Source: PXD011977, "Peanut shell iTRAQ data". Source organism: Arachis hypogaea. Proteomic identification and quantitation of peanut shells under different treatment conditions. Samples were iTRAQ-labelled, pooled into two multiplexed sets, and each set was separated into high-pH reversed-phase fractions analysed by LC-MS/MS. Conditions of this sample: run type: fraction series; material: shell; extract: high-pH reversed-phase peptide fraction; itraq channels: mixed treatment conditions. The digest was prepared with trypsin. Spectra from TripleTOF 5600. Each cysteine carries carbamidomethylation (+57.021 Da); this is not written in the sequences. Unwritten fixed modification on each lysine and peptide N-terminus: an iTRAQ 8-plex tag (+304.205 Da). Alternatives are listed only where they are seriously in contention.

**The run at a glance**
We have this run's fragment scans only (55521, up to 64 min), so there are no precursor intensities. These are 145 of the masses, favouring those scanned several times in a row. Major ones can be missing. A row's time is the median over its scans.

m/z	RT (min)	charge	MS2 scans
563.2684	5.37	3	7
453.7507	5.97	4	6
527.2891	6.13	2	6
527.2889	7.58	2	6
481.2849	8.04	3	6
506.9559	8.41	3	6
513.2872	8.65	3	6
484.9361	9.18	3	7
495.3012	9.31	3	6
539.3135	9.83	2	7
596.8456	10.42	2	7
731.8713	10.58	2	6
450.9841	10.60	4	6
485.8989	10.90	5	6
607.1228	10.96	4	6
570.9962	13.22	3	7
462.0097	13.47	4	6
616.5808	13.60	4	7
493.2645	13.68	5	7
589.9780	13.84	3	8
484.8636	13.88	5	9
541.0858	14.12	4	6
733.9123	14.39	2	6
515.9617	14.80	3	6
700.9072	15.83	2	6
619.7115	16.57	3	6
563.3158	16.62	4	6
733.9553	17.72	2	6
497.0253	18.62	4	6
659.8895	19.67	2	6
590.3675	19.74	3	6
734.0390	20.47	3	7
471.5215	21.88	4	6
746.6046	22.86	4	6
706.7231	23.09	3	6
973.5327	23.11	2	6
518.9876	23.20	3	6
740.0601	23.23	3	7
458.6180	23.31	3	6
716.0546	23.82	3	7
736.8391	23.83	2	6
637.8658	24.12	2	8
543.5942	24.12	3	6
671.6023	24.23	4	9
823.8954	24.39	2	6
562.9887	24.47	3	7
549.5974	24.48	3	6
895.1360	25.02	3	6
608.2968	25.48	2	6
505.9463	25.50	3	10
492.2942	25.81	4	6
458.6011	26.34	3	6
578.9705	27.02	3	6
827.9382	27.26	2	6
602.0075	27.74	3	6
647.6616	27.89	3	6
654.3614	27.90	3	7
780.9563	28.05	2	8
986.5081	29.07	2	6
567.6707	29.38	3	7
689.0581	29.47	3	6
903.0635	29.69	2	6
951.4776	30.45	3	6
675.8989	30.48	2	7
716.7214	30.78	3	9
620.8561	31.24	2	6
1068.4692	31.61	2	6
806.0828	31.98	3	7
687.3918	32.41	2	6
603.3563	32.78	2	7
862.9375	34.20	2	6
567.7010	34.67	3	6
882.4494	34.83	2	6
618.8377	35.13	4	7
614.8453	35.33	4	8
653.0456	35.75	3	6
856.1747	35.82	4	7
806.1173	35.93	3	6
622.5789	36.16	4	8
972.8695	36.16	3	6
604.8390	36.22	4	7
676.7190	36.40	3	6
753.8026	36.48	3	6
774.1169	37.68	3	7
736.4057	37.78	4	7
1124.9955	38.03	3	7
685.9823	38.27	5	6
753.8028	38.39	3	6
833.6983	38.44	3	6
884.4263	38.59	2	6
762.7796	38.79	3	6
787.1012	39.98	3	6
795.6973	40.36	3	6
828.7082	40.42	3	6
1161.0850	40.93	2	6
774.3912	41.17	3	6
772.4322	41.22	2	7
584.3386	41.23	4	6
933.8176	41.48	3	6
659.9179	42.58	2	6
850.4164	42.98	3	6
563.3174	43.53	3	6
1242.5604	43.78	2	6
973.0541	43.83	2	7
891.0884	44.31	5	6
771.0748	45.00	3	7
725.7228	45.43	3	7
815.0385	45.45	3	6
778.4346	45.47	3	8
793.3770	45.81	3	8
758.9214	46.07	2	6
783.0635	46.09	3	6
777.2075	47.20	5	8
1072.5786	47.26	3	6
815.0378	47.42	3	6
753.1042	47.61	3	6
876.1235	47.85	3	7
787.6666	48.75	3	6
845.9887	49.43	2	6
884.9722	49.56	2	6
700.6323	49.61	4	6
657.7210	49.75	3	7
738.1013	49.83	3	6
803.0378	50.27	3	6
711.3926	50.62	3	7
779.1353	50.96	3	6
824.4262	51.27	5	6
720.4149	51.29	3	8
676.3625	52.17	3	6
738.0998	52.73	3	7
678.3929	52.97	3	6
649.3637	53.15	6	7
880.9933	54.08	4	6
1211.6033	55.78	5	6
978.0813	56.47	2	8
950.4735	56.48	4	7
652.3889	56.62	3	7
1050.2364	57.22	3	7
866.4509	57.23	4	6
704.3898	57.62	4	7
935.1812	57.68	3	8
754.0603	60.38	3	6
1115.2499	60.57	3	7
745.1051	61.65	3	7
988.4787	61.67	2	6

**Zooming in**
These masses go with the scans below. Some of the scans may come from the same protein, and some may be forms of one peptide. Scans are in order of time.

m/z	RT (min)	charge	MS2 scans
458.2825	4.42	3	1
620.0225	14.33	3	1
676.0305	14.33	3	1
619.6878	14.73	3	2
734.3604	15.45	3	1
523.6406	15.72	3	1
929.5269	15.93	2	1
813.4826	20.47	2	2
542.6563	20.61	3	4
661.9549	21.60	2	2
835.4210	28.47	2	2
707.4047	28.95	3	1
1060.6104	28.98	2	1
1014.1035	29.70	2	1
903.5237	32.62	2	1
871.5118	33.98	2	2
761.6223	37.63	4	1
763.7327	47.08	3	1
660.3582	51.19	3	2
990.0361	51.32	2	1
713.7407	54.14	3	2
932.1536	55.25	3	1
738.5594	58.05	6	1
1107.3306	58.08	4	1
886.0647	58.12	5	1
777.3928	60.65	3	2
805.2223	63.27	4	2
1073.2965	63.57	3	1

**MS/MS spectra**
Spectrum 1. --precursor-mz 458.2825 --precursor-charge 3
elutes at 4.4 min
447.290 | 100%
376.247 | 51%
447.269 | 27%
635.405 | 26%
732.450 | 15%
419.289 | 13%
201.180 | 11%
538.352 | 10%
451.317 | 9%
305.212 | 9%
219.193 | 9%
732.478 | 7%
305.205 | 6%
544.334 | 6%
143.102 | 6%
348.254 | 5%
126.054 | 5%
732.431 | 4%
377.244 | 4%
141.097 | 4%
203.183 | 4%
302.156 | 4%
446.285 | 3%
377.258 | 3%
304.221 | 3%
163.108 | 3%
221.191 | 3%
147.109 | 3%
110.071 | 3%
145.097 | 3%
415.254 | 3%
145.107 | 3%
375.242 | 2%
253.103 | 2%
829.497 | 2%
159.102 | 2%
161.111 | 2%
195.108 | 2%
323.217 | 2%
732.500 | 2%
Ions assigned: 451.317: y1 +K; 538.352: y2 +S; 635.405: y3 +P; 732.450: y4 +P; 829.497: y5 +P; 415.254: y5++; 376.247: b1 +A; 447.290: b2 +A; 544.334: b3 +P; 348.254: a1; 419.289: a2; 305.212: intact tag
Rank 1: AAPPPPSK 0.98
From: Chlorophyll a-b binding protein, chloroplastic (Ahy_B05g074170, A0A444YY35)

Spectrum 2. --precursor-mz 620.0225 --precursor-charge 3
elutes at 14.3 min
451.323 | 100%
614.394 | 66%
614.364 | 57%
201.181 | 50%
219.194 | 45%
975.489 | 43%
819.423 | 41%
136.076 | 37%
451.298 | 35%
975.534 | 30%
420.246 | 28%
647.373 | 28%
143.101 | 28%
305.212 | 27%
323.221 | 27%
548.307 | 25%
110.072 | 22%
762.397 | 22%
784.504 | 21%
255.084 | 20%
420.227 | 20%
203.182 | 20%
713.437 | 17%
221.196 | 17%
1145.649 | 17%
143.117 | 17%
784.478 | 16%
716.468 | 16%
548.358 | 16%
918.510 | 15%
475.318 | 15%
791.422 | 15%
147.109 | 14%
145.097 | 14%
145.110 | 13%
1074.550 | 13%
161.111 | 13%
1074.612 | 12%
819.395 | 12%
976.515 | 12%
Ions assigned: 451.323: y1 +K; 614.394: y2 +Y; 713.437: y3 +V; 784.478: y4 +A; 420.246: b1 +D; 548.307: b2 +Q; 647.373: b3 +V; 762.397: b4 +N[Deamidated]; 819.423: b5 +G; 918.510: b6 +V; 975.489: b7 +G; 614.364: p-NH3+++; 136.076: imm Y
Rank 1: DQVN[Deamidated]GVGVAVYK 0.99
From: Methyltransferase (Ahy_A10g048378, A0A445B4Z9)

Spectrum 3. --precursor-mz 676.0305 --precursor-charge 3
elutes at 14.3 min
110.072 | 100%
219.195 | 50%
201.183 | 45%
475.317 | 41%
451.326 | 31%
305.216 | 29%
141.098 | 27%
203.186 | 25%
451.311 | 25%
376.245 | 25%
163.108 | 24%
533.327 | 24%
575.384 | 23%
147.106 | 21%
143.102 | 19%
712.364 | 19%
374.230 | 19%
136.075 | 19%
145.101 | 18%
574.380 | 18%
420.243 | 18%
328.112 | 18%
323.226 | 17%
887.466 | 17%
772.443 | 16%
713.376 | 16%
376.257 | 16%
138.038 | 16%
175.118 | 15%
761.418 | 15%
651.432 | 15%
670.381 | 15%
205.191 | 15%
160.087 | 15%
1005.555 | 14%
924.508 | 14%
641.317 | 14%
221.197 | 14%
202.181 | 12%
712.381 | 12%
Ions assigned: 175.118: y1 +R; 772.443: y6; 887.466: y7 +D; 761.418: b4; 110.072: imm H
Rank 1: NENVQLHDQLNELR 0.90
From: DUF7806 domain-containing protein (Ahy_B04g071764, A0A444ZLH4)

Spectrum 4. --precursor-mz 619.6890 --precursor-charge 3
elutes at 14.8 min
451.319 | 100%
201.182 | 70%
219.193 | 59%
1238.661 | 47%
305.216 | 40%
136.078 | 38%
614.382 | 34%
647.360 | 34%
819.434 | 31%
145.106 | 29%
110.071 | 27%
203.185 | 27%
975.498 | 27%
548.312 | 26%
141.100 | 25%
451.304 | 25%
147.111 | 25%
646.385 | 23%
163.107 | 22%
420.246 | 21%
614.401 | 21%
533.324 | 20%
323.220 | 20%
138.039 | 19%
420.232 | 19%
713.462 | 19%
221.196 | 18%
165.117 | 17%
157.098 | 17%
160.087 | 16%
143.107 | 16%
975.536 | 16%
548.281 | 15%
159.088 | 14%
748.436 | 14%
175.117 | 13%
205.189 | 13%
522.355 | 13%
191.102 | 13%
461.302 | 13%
Ions assigned: nothing assigned
Rank 1: unidentified

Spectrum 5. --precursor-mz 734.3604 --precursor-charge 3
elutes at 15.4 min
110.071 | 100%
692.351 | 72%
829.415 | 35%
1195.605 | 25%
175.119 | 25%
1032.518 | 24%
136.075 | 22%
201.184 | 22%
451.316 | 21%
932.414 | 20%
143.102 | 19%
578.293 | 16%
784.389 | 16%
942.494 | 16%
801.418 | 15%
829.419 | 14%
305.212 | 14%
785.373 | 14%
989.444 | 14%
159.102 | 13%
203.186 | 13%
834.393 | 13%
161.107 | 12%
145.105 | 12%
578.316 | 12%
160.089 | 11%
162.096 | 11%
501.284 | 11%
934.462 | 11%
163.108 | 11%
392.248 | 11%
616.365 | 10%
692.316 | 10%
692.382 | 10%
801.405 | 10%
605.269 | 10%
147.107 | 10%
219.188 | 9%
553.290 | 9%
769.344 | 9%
Ions assigned: 175.119: y1 +R; 769.344: y6; 392.248: b1 +S; 578.316: b3 +AD; 692.351: b4 +N; 829.415: b5 +H; 942.494: b6 +L; 553.290: b7++ +Y; 1032.518: y9-CH4SO; 801.418: a5; 110.071: imm H; 136.075: imm Y; 305.212: intact tag
Rank 1: SADNHLYVVEGM[Oxidation]QFDR 0.99
From: a variant or close relative of RuBisCO large subunit-binding protein subunit beta (Ahy_B08g091745, A0A444Y2S5)

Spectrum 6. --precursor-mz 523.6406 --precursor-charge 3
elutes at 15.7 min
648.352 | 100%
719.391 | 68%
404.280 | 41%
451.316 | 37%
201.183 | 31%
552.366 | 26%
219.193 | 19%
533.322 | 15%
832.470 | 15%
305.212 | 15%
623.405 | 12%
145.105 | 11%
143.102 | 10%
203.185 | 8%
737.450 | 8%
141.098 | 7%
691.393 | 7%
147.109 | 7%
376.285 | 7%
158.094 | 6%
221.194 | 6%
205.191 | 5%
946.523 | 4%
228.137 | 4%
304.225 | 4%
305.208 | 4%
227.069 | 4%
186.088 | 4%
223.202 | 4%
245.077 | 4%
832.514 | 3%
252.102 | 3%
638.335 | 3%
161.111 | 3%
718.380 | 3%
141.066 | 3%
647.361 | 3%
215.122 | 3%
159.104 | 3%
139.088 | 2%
Ions assigned: 451.316: y1 +K; 552.366: y2 +T; 623.405: y3 +A; 737.450: y4 +N; 404.280: b1 +V; 533.322: b2 +E; 648.352: b3 +D; 719.391: b4 +A; 832.470: b5 +L; 946.523: b6 +N; 832.514: y5-H2O; 376.285: a1; 691.393: a4; 158.094: internal-NA-CO; 186.088: internal-NA; 227.069: internal-ED-H2O; 245.077: internal-ED; 305.212: intact tag
Rank 1: VEDALNATK 0.99
From: RuBisCO large subunit-binding protein subunit beta (Ahy_B08g091745, A0A444Y2S5)

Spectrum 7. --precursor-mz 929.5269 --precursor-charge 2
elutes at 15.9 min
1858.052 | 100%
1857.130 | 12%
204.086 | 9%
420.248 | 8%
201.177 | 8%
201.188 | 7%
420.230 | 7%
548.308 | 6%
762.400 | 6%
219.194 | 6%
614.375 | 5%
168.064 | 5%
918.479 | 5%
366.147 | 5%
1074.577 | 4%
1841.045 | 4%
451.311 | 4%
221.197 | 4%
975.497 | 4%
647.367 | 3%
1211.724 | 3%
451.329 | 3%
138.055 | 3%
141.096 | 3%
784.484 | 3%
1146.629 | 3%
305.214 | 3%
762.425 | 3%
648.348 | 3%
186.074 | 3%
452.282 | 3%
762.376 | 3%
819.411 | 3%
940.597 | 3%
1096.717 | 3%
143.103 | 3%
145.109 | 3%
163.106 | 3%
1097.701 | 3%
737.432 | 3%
The same neutral mass as scan 2, at another charge, but 2 min later. The peaks in common include scan 2's b2, b3, b4, b5, b7 and y4.
Ions assigned: 451.311: y1 +K; 614.375: y2 +Y; 784.484: y4 +AV; 548.308: b2 +DQ; 647.367: b3 +V; 762.400: b4 +N[Deamidated]; 819.411: b5 +G; 918.479: b6 +V; 975.497: b7 +G; 1074.577: b8 +V; 1858.052: p; 305.214: intact tag
Rank 1: DQVN[Deamidated]GVGVAVYK 0.90; DQ[Deamidated]VNGVGVAVYK 0.05
Same sequence; the site is what is uncertain.
From: Methyltransferase (Ahy_A10g048378, A0A445B4Z9)

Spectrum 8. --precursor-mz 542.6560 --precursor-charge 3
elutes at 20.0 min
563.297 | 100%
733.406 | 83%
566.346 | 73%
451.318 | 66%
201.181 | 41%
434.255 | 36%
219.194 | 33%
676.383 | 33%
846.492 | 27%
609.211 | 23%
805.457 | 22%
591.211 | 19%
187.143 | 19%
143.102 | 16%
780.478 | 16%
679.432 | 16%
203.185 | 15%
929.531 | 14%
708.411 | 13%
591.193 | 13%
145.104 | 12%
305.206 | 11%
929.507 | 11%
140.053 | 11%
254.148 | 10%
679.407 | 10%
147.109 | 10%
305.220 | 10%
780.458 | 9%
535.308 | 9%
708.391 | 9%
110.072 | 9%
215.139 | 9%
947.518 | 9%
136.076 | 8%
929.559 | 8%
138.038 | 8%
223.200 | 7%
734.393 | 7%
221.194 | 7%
Ions assigned: 451.318: y1 +K; 566.346: y2 +D; 679.432: y3 +L; 780.478: y4 +T; 434.255: b1 +E; 563.297: b2 +E; 676.383: b3 +I; 733.406: b4 +G; 846.492: b5 +L; 929.531: b6-H2O; 535.308: a2; 187.143: internal-LT-CO; 215.139: internal-LT
Rank 1: EEIGLTLDK 0.99
From: RuBisCO large subunit-binding protein subunit beta (Ahy_B08g091745, A0A444Y2S5)

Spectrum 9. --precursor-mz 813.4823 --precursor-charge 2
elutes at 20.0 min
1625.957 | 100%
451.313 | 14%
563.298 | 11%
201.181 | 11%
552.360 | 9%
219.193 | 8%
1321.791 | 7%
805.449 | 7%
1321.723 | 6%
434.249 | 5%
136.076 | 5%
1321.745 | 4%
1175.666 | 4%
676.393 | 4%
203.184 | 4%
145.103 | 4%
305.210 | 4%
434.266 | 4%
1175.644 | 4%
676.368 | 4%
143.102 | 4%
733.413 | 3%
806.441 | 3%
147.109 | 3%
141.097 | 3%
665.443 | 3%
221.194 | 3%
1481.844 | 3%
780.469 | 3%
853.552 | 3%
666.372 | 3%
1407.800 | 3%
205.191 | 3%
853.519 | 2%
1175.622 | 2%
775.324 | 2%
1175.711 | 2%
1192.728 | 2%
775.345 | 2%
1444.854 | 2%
Same neutral mass as scan 8, at another charge and at about the same time. Recurring here: that scan's b1, b2, b3, b4, y1 and y4.
Ions assigned: 451.313: y1 +K; 780.469: y4 +TLD; 1192.728: y8; 434.249: b1 +E; 563.298: b2 +E; 676.393: b3 +I; 733.413: b4 +G; 1175.644: b8; 1175.666: y8-NH3; 1625.957: p; 305.210: intact tag
Rank 1: EEIGLTLDK 0.99
From: RuBisCO large subunit-binding protein subunit beta (Ahy_B08g091745, A0A444Y2S5)

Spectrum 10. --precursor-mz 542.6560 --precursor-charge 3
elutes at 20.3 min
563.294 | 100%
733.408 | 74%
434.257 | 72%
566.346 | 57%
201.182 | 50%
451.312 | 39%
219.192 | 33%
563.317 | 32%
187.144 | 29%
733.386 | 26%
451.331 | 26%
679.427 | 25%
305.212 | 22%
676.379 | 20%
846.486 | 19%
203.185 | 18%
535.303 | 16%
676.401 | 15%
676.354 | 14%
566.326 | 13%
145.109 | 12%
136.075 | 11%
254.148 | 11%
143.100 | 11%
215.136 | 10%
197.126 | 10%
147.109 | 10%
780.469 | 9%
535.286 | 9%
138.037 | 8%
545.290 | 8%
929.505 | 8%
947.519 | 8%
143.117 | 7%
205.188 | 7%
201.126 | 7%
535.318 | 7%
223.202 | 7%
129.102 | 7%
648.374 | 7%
Same precursor as scan 8 and at about the same time. Shared peaks include that scan's b2, b3, b4, b5, y1, y2, y3 and y4.
Ions assigned: 451.312: y1 +K; 566.346: y2 +D; 679.427: y3 +L; 780.469: y4 +T; 434.257: b1 +E; 563.294: b2 +E; 676.379: b3 +I; 733.408: b4 +G; 846.486: b5 +L; 947.519: b6 +T; 545.290: b2-H2O; 535.303: a2; 648.374: a3; 305.212: intact tag
Rank 1: EEIGLTLDK 0.99
From: RuBisCO large subunit-binding protein subunit beta (Ahy_B08g091745, A0A444Y2S5)

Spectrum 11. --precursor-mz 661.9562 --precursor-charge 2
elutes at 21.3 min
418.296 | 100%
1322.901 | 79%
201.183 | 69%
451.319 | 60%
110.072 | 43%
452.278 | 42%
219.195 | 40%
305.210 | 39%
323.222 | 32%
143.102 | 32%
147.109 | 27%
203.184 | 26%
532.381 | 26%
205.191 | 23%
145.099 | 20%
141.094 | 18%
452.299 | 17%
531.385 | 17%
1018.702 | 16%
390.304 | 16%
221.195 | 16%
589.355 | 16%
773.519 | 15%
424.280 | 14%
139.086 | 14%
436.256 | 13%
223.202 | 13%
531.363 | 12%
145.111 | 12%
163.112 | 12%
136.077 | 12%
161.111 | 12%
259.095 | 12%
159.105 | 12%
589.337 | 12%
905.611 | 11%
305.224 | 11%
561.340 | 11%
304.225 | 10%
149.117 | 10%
Ions assigned: nothing assigned
Rank 1: none found

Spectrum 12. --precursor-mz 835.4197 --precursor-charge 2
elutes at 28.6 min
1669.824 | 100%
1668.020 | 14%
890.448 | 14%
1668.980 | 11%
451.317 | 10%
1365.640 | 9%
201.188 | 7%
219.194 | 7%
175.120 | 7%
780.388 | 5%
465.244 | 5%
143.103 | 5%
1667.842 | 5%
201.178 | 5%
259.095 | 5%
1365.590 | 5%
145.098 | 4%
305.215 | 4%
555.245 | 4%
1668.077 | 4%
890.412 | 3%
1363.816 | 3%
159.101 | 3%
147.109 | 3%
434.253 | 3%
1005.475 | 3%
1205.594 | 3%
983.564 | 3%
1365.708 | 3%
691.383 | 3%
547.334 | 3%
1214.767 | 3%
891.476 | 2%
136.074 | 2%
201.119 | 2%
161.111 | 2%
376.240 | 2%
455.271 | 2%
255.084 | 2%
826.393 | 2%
Ions assigned: 175.120: y1 +R; 890.448: y8; 1005.475: y9 +D; 1205.594: y11 +TV; 465.244: b1 +C; 780.388: b4 +TVD; 1669.824: p; 305.215: intact tag
Rank 1: CTVDGLMAEVDR 0.90
From: Methyltransferase (Ahy_A10g048378, A0A445B4Z9)

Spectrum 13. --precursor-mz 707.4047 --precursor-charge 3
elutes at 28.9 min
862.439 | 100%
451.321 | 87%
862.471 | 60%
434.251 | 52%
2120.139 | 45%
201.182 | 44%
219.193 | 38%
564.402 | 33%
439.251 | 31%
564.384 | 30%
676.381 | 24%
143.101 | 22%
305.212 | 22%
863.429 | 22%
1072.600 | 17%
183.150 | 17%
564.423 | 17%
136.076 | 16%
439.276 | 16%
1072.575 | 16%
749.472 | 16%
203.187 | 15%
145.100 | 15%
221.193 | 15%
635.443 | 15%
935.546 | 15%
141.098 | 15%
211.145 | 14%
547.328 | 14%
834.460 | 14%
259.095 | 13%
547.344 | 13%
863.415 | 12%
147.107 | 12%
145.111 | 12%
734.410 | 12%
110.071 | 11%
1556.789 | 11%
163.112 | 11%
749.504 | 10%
Ions assigned: 451.321: y1 +K; 564.402: y2 +L; 635.443: y3 +A; 749.472: y4 +N; 935.546: y6 +DA; 434.251: b1 +E; 547.344: b2 +I; 676.381: b3 +E; 862.439: b5 +GE; 1072.575: b7 +PL; 1556.789: b12; 439.251: internal-PLLD; 305.212: intact tag
Rank 1: EIEGEPLLDANALK 0.99
From: HECT-type E3 ubiquitin transferase (Ahy_B03g062033, A0A444ZT46)

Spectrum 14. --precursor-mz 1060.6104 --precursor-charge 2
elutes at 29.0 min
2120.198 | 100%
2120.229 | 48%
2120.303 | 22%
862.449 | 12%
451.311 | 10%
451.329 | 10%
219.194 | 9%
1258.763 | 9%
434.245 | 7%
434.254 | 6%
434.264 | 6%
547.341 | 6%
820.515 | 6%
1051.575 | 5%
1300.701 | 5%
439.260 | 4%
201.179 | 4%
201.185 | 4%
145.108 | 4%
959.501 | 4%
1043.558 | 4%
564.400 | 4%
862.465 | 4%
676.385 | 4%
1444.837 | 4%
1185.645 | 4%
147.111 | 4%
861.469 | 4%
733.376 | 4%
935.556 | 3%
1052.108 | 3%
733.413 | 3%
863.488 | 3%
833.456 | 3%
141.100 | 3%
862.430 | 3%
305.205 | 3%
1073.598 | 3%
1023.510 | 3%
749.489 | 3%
The same neutral mass as scan 13, at another charge and at about the same time. Recurring here: scan 13's b1, b2, b3, b5, y1, y2, y4 and y6.
Ions assigned: 451.311: y1 +K; 564.400: y2 +L; 749.489: y4 +NA; 820.515: y5 +A; 935.556: y6 +D; 1258.763: y9 +PLL; 1444.837: y11 +GE; 434.254: b1 +E; 547.341: b2 +I; 676.385: b3 +E; 733.413: b4 +G; 862.449: b5 +E; 959.501: b6 +P; 1185.645: b8 +LL; 1300.701: b9 +D; 1052.108: p-NH3++; 2120.198: p; 439.260: internal-PLLD
Rank 1: EIEGEPLLDANALK 0.99
From: HECT-type E3 ubiquitin transferase (Ahy_B03g062033, A0A444ZT46)

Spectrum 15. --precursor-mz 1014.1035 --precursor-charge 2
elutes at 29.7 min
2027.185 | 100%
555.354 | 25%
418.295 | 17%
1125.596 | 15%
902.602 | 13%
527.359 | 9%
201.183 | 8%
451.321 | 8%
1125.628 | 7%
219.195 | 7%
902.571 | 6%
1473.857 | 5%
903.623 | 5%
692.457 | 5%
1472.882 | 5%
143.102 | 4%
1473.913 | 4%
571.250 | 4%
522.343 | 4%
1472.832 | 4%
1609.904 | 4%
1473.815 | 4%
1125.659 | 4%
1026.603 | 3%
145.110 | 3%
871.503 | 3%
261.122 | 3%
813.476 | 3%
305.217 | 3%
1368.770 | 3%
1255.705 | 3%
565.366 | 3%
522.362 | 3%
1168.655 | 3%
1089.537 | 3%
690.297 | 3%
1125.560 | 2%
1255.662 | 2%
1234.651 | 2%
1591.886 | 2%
Ions assigned: 451.321: y1 +K; 522.362: y2 +A; 692.457: y4 +GL; 902.602: y6 +PL; 1472.832: y12; 1609.904: y13 +H; 418.295: b1 +L; 555.354: b2 +H; 1125.596: b8; 1591.886: y13-H2O; 527.359: a2; 2027.185: p; 571.250: internal-PGGPFD
Rank 1: LHPGGPFDPLGLAK 0.90
From: Chlorophyll a-b binding protein, chloroplastic (Ahy_B05g074170, A0A444YY35)

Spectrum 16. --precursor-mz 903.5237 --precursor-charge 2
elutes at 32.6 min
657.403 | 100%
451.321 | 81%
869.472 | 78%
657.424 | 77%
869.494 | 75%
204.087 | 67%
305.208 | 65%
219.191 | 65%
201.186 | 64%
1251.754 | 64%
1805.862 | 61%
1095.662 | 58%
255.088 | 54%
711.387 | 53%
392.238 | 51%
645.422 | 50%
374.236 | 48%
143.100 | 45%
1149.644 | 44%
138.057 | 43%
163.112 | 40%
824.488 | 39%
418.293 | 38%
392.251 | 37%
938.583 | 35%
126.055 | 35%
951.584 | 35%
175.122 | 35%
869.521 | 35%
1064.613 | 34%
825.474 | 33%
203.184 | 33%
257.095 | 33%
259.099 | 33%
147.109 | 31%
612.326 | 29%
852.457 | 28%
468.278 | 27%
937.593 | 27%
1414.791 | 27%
Ions assigned: 175.122: y1 +R; 657.403: y6; 869.494: y8 +PD; 1095.662: y10 +LI; 1251.754: y12 +GV; 1414.791: y13 +Y; 392.251: b1 +S; 612.326: b3 +YG; 711.387: b4 +V; 824.488: b5 +L; 1149.644: b8 +IPD; 852.457: y8-NH3
Rank 1: SYGVLIPDQGIALR 0.99
From: thioredoxin-dependent peroxiredoxin (Ahy_A02g005667, A0A445E7Y2)

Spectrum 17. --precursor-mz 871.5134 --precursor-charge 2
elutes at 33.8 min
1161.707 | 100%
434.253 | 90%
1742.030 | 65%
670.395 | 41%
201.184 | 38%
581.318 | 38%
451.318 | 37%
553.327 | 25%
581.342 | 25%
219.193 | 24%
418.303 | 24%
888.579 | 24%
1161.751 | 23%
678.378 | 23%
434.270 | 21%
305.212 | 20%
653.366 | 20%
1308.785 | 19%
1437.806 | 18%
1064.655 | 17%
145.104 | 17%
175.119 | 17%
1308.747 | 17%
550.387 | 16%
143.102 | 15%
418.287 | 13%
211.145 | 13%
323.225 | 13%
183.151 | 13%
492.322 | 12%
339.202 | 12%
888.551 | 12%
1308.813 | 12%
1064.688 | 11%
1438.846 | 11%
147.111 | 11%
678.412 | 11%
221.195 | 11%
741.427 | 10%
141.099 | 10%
Ions assigned: 175.119: y1 +R; 670.395: y6; 741.427: y7 +A; 1064.655: y10 +PLI; 1161.707: y11 +P; 581.342: y11++; 1308.785: y12 +F; 434.253: b1 +E; 581.318: b2 +F; 678.378: b3 +P; 653.366: y6-NH3; 553.327: a2; 1742.030: p; 183.151: internal-PL-CO; 211.145: internal-PL; 492.322: internal-PPLIA; 305.212: intact tag
Rank 1: EFPPLIAPPTSIR 0.99
From: LysM domain-containing protein (Ahy_Scaffold5g107761, A0A444WQ44)

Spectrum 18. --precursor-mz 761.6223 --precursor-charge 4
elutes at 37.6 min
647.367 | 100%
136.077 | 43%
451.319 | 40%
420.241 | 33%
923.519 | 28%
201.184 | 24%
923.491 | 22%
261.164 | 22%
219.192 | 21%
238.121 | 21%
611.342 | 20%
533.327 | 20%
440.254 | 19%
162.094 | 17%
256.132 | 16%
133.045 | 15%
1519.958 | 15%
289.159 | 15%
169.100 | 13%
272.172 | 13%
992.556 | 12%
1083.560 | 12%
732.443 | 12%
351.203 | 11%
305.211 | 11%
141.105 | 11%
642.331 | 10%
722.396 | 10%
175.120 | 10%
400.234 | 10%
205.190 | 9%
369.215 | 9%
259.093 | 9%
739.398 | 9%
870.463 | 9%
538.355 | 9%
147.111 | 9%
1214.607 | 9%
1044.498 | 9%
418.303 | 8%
Ions assigned: 451.319: y1 +K; 611.342: y2 +C; 739.398: y3 +Q; 870.463: y4 +M; 1044.498: y6 +SS; 420.241: b1 +D; 533.327: b2 +L; 647.367: b3 +N; 923.519: b5 +LY; 1083.560: b6 +C; 1214.607: b7 +M; 238.121: internal-PAS-H2O; 256.132: internal-PAS; 369.215: internal-PASL; 440.254: internal-PASLA; 133.045: imm C(cam); 136.077: imm Y; 305.211: intact tag
Rank 1: DLNLYCMPASLAVSCSSMQCK 0.99
From: LysM domain-containing protein (Ahy_Scaffold5g107761, A0A444WQ44)

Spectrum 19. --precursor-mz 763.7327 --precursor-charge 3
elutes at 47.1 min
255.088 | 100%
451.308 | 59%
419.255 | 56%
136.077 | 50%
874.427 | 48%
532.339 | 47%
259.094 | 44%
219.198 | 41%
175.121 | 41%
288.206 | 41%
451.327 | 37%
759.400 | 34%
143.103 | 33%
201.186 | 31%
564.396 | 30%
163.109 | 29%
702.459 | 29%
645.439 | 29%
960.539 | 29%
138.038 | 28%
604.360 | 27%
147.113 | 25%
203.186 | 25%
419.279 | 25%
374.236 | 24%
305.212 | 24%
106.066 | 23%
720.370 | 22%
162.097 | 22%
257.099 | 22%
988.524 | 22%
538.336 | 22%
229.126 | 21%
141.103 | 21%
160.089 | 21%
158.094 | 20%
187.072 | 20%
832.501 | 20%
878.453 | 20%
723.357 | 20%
Ions assigned: 175.121: y1 +R; 759.400: y6; 874.427: y7 +D; 419.255: b1 +N; 532.339: b2 +L; 702.459: b4 +LG; 960.539: b6 +EE; 158.094: y1-NH3; 305.212: intact tag
Rank 1: NLLGEELDNLDVNELER 0.90
From: MADS-box protein (Ahy_A05g024042, A0A445D549)

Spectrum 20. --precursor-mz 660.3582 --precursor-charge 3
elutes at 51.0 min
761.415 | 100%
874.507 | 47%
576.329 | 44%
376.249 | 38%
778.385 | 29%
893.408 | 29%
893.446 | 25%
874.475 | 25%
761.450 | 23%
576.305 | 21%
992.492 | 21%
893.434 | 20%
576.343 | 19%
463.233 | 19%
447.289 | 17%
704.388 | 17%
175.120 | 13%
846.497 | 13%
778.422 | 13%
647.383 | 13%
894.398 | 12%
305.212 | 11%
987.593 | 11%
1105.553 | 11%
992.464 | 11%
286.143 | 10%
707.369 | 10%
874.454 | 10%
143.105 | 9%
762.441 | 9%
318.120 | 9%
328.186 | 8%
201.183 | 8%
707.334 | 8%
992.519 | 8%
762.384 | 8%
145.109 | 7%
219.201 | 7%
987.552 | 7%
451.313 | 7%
Ions assigned: 175.120: y1 +R; 463.233: y4 +NSS; 576.305: y5 +I; 778.385: y7 +AM; 893.408: y8 +D; 992.492: y9 +V; 1105.553: y10 +L; 376.249: b1 +A; 447.289: b2 +A; 576.329: b3 +E; 704.388: b5 +AG; 761.415: b6 +G; 874.507: b7 +L; 987.593: b8 +L; 846.497: a7; 286.143: internal-VDA; 328.186: internal-LVD; 305.212: intact tag
Rank 1: AAEAGGLLVDAMINSSR 0.99
From: Pantothenate kinase 2 (Ahy_B10g105304, A0A444X7N7)

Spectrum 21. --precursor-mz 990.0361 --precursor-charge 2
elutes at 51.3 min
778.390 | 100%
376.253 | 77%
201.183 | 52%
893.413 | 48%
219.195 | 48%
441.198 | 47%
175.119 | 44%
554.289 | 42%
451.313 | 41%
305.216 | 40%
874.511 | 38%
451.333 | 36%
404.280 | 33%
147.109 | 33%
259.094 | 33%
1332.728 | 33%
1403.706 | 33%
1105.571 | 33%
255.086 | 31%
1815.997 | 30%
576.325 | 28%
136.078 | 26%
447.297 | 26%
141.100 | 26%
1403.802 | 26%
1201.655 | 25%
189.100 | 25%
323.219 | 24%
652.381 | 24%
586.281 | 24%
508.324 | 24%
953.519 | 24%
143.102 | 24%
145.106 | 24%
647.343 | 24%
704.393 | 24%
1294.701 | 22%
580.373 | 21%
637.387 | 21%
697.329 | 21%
The same neutral mass as scan 20, at another charge and at about the same time. The peaks in common include scan 20's b1, b3, b5, b7, y1, y7, y8 and y10.
Ions assigned: 175.119: y1 +R; 778.390: y7; 893.413: y8 +D; 1105.571: y10 +LV; 1403.706: y14; 376.253: b1 +A; 576.325: b3 +AE; 704.393: b5 +AG; 874.511: b7 +GL; 1201.655: b10 +LVD; 305.216: intact tag
Rank 1: AAEAGGLLVDAMINSSR 0.90
From: Pantothenate kinase 2 (Ahy_B10g105304, A0A444X7N7)

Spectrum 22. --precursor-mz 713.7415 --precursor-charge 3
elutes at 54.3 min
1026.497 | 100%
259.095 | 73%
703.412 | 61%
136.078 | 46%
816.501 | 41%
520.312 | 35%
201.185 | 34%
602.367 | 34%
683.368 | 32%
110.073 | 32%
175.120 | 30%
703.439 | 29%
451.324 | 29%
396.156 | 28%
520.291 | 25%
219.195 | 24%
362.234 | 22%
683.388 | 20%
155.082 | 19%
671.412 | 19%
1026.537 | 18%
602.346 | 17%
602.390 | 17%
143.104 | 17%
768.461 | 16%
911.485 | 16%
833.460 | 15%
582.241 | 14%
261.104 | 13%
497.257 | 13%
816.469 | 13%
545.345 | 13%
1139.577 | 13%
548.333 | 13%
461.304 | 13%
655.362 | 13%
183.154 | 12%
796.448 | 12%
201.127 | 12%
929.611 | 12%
Ions assigned: 175.120: y1 +R; 545.345: y5; 602.367: y6 +G; 703.412: y7 +T; 816.501: y8 +L; 520.312: b2 +SQ; 683.368: b3 +Y; 796.448: b4 +L; 911.485: b5 +D; 1026.497: b6 +D; 1139.577: b7 +I; 655.362: a3; 768.461: a4; 201.127: internal-TV; 136.078: imm Y
Rank 1: SQYLDDIAILTGGTVIR 0.99
From: RuBisCO large subunit-binding protein subunit beta (Ahy_B08g091745, A0A444Y2S5)

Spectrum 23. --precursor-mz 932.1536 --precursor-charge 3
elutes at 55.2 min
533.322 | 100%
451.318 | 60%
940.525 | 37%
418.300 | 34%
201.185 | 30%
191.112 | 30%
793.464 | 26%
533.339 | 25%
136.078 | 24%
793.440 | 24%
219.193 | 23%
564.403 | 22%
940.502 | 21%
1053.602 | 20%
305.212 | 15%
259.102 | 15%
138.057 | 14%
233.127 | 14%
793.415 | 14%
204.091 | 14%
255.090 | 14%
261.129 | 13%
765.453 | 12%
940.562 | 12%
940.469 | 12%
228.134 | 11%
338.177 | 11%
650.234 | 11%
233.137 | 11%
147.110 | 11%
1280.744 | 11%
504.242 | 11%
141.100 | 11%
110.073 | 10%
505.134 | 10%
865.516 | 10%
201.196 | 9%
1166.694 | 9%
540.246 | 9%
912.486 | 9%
Ions assigned: 451.318: y1 +K; 564.403: y2 +L; 865.516: y4 +DW; 418.300: b1 +I; 533.322: b2 +D; 793.440: b4 +PY; 940.502: b5 +F; 1053.602: b6 +I; 1166.694: b7 +L; 1280.744: b8 +N; 765.453: a4; 228.134: internal-LN; 505.134: internal-CNDD; 136.078: imm Y; 305.212: intact tag
Rank 1: IDPYFILNPYCNDDWLK 0.99
From: Serine carboxypeptidase-like (Ahy_B02g060769, A0A445AJ95)

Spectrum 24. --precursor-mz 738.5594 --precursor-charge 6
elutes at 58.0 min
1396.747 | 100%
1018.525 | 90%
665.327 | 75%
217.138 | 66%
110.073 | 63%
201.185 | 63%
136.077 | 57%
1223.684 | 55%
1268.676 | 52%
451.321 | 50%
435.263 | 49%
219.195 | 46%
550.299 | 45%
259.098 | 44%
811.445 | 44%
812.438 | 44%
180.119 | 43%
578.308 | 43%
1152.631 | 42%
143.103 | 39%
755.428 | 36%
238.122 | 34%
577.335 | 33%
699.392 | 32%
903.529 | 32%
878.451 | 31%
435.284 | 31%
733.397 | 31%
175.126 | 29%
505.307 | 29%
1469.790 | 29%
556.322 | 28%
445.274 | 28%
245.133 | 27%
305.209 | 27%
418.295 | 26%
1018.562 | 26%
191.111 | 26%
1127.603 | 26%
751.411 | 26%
Ions assigned: 435.263: y3 +LFR; 550.299: y4 +D; 665.327: y5 +D; 878.451: y7 +NV; 733.397: b4; 1018.525: b7 +GLD; 578.308: b8++ +H; 1268.676: b9 +L; 1396.747: b10 +Q; 755.428: b11++ +I; 110.073: imm H
Rank 1: EALDGLDHLQILGQPGTTGGLIDVTAEPFEGVNVDDLFR 0.90
From: HECT-type E3 ubiquitin transferase (Ahy_B03g062033, A0A444ZT46)

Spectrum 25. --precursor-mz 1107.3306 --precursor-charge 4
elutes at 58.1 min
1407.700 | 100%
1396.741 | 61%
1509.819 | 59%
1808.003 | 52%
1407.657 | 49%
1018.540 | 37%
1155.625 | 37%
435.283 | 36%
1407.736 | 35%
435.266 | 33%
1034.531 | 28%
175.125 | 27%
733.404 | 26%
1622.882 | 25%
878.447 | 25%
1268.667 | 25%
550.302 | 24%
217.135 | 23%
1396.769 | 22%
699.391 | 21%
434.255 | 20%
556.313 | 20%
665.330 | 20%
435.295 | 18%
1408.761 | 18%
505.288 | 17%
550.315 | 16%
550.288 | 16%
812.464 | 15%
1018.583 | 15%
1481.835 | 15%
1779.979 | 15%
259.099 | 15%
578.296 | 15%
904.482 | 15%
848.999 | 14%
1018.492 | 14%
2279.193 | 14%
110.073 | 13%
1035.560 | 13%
The same neutral mass as scan 24, in a different charge state and at about the same time. Shared peaks include that scan's b7, b8++, b9, b10, y3, y4, y5 and y7.
Ions assigned: 435.266: y3 +LFR; 550.302: y4 +D; 665.330: y5 +D; 878.447: y7 +NV; 1034.531: y9 +GV; 1407.700: y12 +PFE; 1018.492: y18++; 434.255: b1 +E; 505.288: b2 +A; 733.404: b4 +LD; 1018.540: b7 +GLD; 578.296: b8++ +H; 1268.667: b9 +L; 1396.741: b10 +Q; 1509.819: b11 +I; 1622.882: b12 +L; 1808.003: b14 +GQ; 904.482: b14++; 1481.835: a11; 1779.979: a14; 110.073: imm H
Rank 1: EALDGLDHLQILGQPGTTGGLIDVTAEPFEGVNVDDLFR 0.90
From: HECT-type E3 ubiquitin transferase (Ahy_B03g062033, A0A444ZT46)

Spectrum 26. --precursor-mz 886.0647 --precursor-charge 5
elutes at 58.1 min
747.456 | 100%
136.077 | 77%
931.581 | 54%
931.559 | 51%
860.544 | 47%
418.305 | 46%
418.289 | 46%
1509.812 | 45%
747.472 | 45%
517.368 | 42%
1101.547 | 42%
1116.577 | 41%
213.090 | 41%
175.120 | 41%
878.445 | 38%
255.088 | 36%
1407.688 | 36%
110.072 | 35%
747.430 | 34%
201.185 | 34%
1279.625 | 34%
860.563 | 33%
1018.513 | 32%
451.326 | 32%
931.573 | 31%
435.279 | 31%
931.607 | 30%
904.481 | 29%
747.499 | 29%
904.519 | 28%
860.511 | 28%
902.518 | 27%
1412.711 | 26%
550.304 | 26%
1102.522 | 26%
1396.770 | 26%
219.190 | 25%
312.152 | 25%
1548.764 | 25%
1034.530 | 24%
The same neutral mass as scan 25, in a different charge state and at about the same time. Recurring here: that scan's b10, b11, b14++, y4, y7, y9, y12 and y18++.
Ions assigned: 175.120: y1 +R; 435.279: y3 +LF; 550.304: y4 +D; 878.445: y7 +NVD; 1034.530: y9 +GV; 1407.688: y12 +PFE; 1018.513: y18++; 1396.770: b10; 1509.812: b11 +I; 904.481: b14++ +LGQ; 110.072: imm H
Rank 1: EALDGLDHLQILGQPGTTGGLIDVTAEPFEGVNVDDLFR 0.60; something unlisted 0.40
From: HECT-type E3 ubiquitin transferase (Ahy_B03g062033, A0A444ZT46), if the peptide is right

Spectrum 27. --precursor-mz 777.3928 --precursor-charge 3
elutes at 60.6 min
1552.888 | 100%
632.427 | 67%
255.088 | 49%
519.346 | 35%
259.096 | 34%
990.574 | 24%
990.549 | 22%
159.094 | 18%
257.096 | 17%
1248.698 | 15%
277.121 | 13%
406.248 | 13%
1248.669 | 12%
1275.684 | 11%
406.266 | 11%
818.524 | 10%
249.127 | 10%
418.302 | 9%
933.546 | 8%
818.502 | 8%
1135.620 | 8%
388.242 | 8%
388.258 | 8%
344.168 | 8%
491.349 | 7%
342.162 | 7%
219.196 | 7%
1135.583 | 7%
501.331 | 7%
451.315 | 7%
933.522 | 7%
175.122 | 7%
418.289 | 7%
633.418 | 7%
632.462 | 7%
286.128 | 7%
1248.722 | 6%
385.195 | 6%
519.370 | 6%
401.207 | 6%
Ions assigned: nothing assigned
Rank 1: unidentified

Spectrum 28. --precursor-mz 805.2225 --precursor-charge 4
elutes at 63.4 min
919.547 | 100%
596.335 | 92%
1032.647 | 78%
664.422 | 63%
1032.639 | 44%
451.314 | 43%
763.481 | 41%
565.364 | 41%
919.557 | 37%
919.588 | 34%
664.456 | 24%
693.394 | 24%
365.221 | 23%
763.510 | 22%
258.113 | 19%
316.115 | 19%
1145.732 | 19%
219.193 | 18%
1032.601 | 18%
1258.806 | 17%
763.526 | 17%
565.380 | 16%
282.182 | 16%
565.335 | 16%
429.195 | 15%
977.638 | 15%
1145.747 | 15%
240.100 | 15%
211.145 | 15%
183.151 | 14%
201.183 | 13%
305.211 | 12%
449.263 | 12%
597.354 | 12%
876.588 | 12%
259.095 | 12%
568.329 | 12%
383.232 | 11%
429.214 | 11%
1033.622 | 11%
Ions assigned: 451.314: y1 +K; 565.364: y2 +N; 664.422: y3 +V; 763.510: y4 +V; 876.588: y5 +L; 977.638: y6 +T; 1258.806: y9 +PLA; 449.263: b2 +SG; 596.335: b3 +F; 693.394: b4 +P; 919.557: b6 +IL; 1032.639: b7 +I; 1145.732: b8 +I; 568.329: a3; 183.151: internal-PI-CO; 211.145: internal-PI; 282.182: internal-PLA; 316.115: internal-AED; 383.232: internal-PLAT; 305.211: intact tag
Rank 1: SGFPILIIAEDIEQEPLATLVVNK 0.99
From: RuBisCO large subunit-binding protein subunit beta (Ahy_B08g091745, A0A444Y2S5)

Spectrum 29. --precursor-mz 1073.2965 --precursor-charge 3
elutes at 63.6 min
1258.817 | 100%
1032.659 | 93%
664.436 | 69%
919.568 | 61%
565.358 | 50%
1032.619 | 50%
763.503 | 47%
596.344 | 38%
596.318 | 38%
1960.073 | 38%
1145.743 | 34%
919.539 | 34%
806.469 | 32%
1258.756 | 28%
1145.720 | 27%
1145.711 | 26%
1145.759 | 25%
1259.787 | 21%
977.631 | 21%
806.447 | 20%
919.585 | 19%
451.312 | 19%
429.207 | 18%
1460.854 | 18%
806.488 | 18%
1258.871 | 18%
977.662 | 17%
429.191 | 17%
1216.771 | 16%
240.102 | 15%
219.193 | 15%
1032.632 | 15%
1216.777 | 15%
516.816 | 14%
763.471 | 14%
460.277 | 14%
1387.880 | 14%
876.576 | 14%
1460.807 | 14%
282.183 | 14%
Same neutral mass as scan 28, at another charge and at about the same time. The peaks in common include that scan's b8, y1, y2, y3, y4, y5, y6 and y9.
Ions assigned: 451.312: y1 +K; 565.358: y2 +N; 664.436: y3 +V; 763.503: y4 +V; 876.576: y5 +L; 977.631: y6 +T; 1258.817: y9 +PLA; 596.344: b3 +SGF; 806.469: b5 +PI; 919.568: b6 +L; 1032.632: b7 +I; 1145.720: b8 +I; 1216.771: b9 +A; 1460.807: b11 +ED; 1960.073: b15; 282.183: internal-PLA
Rank 1: SGFPILIIAEDIEQEPLATLVVNK 0.99
From: RuBisCO large subunit-binding protein subunit beta (Ahy_B08g091745, A0A444Y2S5)

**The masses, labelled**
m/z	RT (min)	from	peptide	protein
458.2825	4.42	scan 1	AAPPPPSK	Chlorophyll a-b binding protein, chloroplastic (A0A444YY35)
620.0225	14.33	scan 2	DQVN[Deamidated]GVGVAVYK	Methyltransferase (A0A445B4Z9)
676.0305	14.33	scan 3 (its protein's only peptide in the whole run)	NENVQLHDQLNELR	DUF7806 domain-containing protein (A0A444ZLH4) (rests on one peptide)
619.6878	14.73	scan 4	unknown	-
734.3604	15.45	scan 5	SADNHLYVVEGM[Oxidation]QFDR	a variant or close relative of RuBisCO large subunit-binding protein subunit beta (A0A444Y2S5)
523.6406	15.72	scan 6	VEDALNATK	RuBisCO large subunit-binding protein subunit beta (A0A444Y2S5)
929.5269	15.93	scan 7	DQVN[Deamidated]GVGVAVYK (site uncertain)	Methyltransferase (A0A445B4Z9)
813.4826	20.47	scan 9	EEIGLTLDK	RuBisCO large subunit-binding protein subunit beta (A0A444Y2S5)
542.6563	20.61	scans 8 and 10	EEIGLTLDK	RuBisCO large subunit-binding protein subunit beta (A0A444Y2S5)
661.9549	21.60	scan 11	unknown	-
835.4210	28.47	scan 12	CTVDGLMAEVDR	Methyltransferase (A0A445B4Z9)
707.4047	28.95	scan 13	EIEGEPLLDANALK	HECT-type E3 ubiquitin transferase (A0A444ZT46)
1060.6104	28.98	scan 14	EIEGEPLLDANALK	HECT-type E3 ubiquitin transferase (A0A444ZT46)
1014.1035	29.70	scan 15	LHPGGPFDPLGLAK	Chlorophyll a-b binding protein, chloroplastic (A0A444YY35)
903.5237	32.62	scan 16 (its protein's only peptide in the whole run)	SYGVLIPDQGIALR	thioredoxin-dependent peroxiredoxin (A0A445E7Y2) (rests on one peptide)
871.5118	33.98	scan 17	EFPPLIAPPTSIR	LysM domain-containing protein (A0A444WQ44)
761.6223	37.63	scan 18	DLNLYCMPASLAVSCSSMQCK	LysM domain-containing protein (A0A444WQ44)
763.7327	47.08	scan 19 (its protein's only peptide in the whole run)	NLLGEELDNLDVNELER	MADS-box protein (A0A445D549) (rests on one peptide)
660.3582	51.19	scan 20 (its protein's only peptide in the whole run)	AAEAGGLLVDAMINSSR	Pantothenate kinase 2 (A0A444X7N7) (rests on one peptide)
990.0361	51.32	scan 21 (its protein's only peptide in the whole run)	AAEAGGLLVDAMINSSR	Pantothenate kinase 2 (A0A444X7N7) (rests on one peptide)
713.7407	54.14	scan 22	SQYLDDIAILTGGTVIR	RuBisCO large subunit-binding protein subunit beta (A0A444Y2S5)
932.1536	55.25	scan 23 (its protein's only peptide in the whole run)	IDPYFILNPYCNDDWLK	Serine carboxypeptidase-like (A0A445AJ95) (rests on one peptide)
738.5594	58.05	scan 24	EALDGLDHLQILGQPGTTGGLIDVTAEPFEGVNVDDLFR	HECT-type E3 ubiquitin transferase (A0A444ZT46)
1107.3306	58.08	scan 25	EALDGLDHLQILGQPGTTGGLIDVTAEPFEGVNVDDLFR	HECT-type E3 ubiquitin transferase (A0A444ZT46)
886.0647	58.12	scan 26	EALDGLDHLQILGQPGTTGGLIDVTAEPFEGVNVDDLFR (uncertain)	HECT-type E3 ubiquitin transferase (A0A444ZT46), if the peptide is right
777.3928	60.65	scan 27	unknown	-
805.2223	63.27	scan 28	SGFPILIIAEDIEQEPLATLVVNK	RuBisCO large subunit-binding protein subunit beta (A0A444Y2S5)
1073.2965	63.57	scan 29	SGFPILIIAEDIEQEPLATLVVNK	RuBisCO large subunit-binding protein subunit beta (A0A444Y2S5)

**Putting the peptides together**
- Scans 1 and 15: 2 peptides of Chlorophyll a-b binding protein, chloroplastic (Ahy_B05g074170, A0A444YY35). These scans cover residues 80-87 and 241-254 of its 321 residues.
- Scans 2, 7 and 12: 2 peptides of Methyltransferase (Ahy_A10g048378, A0A445B4Z9). These scans cover residues 512-523 and 709-720 of its 783 residues.
- Scans 5, 6, 8, 9, 10, 22, 28 and 29: 5 peptides of RuBisCO large subunit-binding protein subunit beta (Ahy_B08g091745, A0A444Y2S5) or of its close relatives.
- Scans 13, 14, 24 and 25: 2 peptides of HECT-type E3 ubiquitin transferase (Ahy_B03g062033, A0A444ZT46). These scans cover residues 2241-2279 and 2852-2865 of its 3776 residues. Scan 26 may belong here too.
- Scans 17 and 18: 2 peptides of LysM domain-containing protein (Ahy_Scaffold5g107761, A0A444WQ44). These scans cover residues 264-284 and 334-346 of its 425 residues.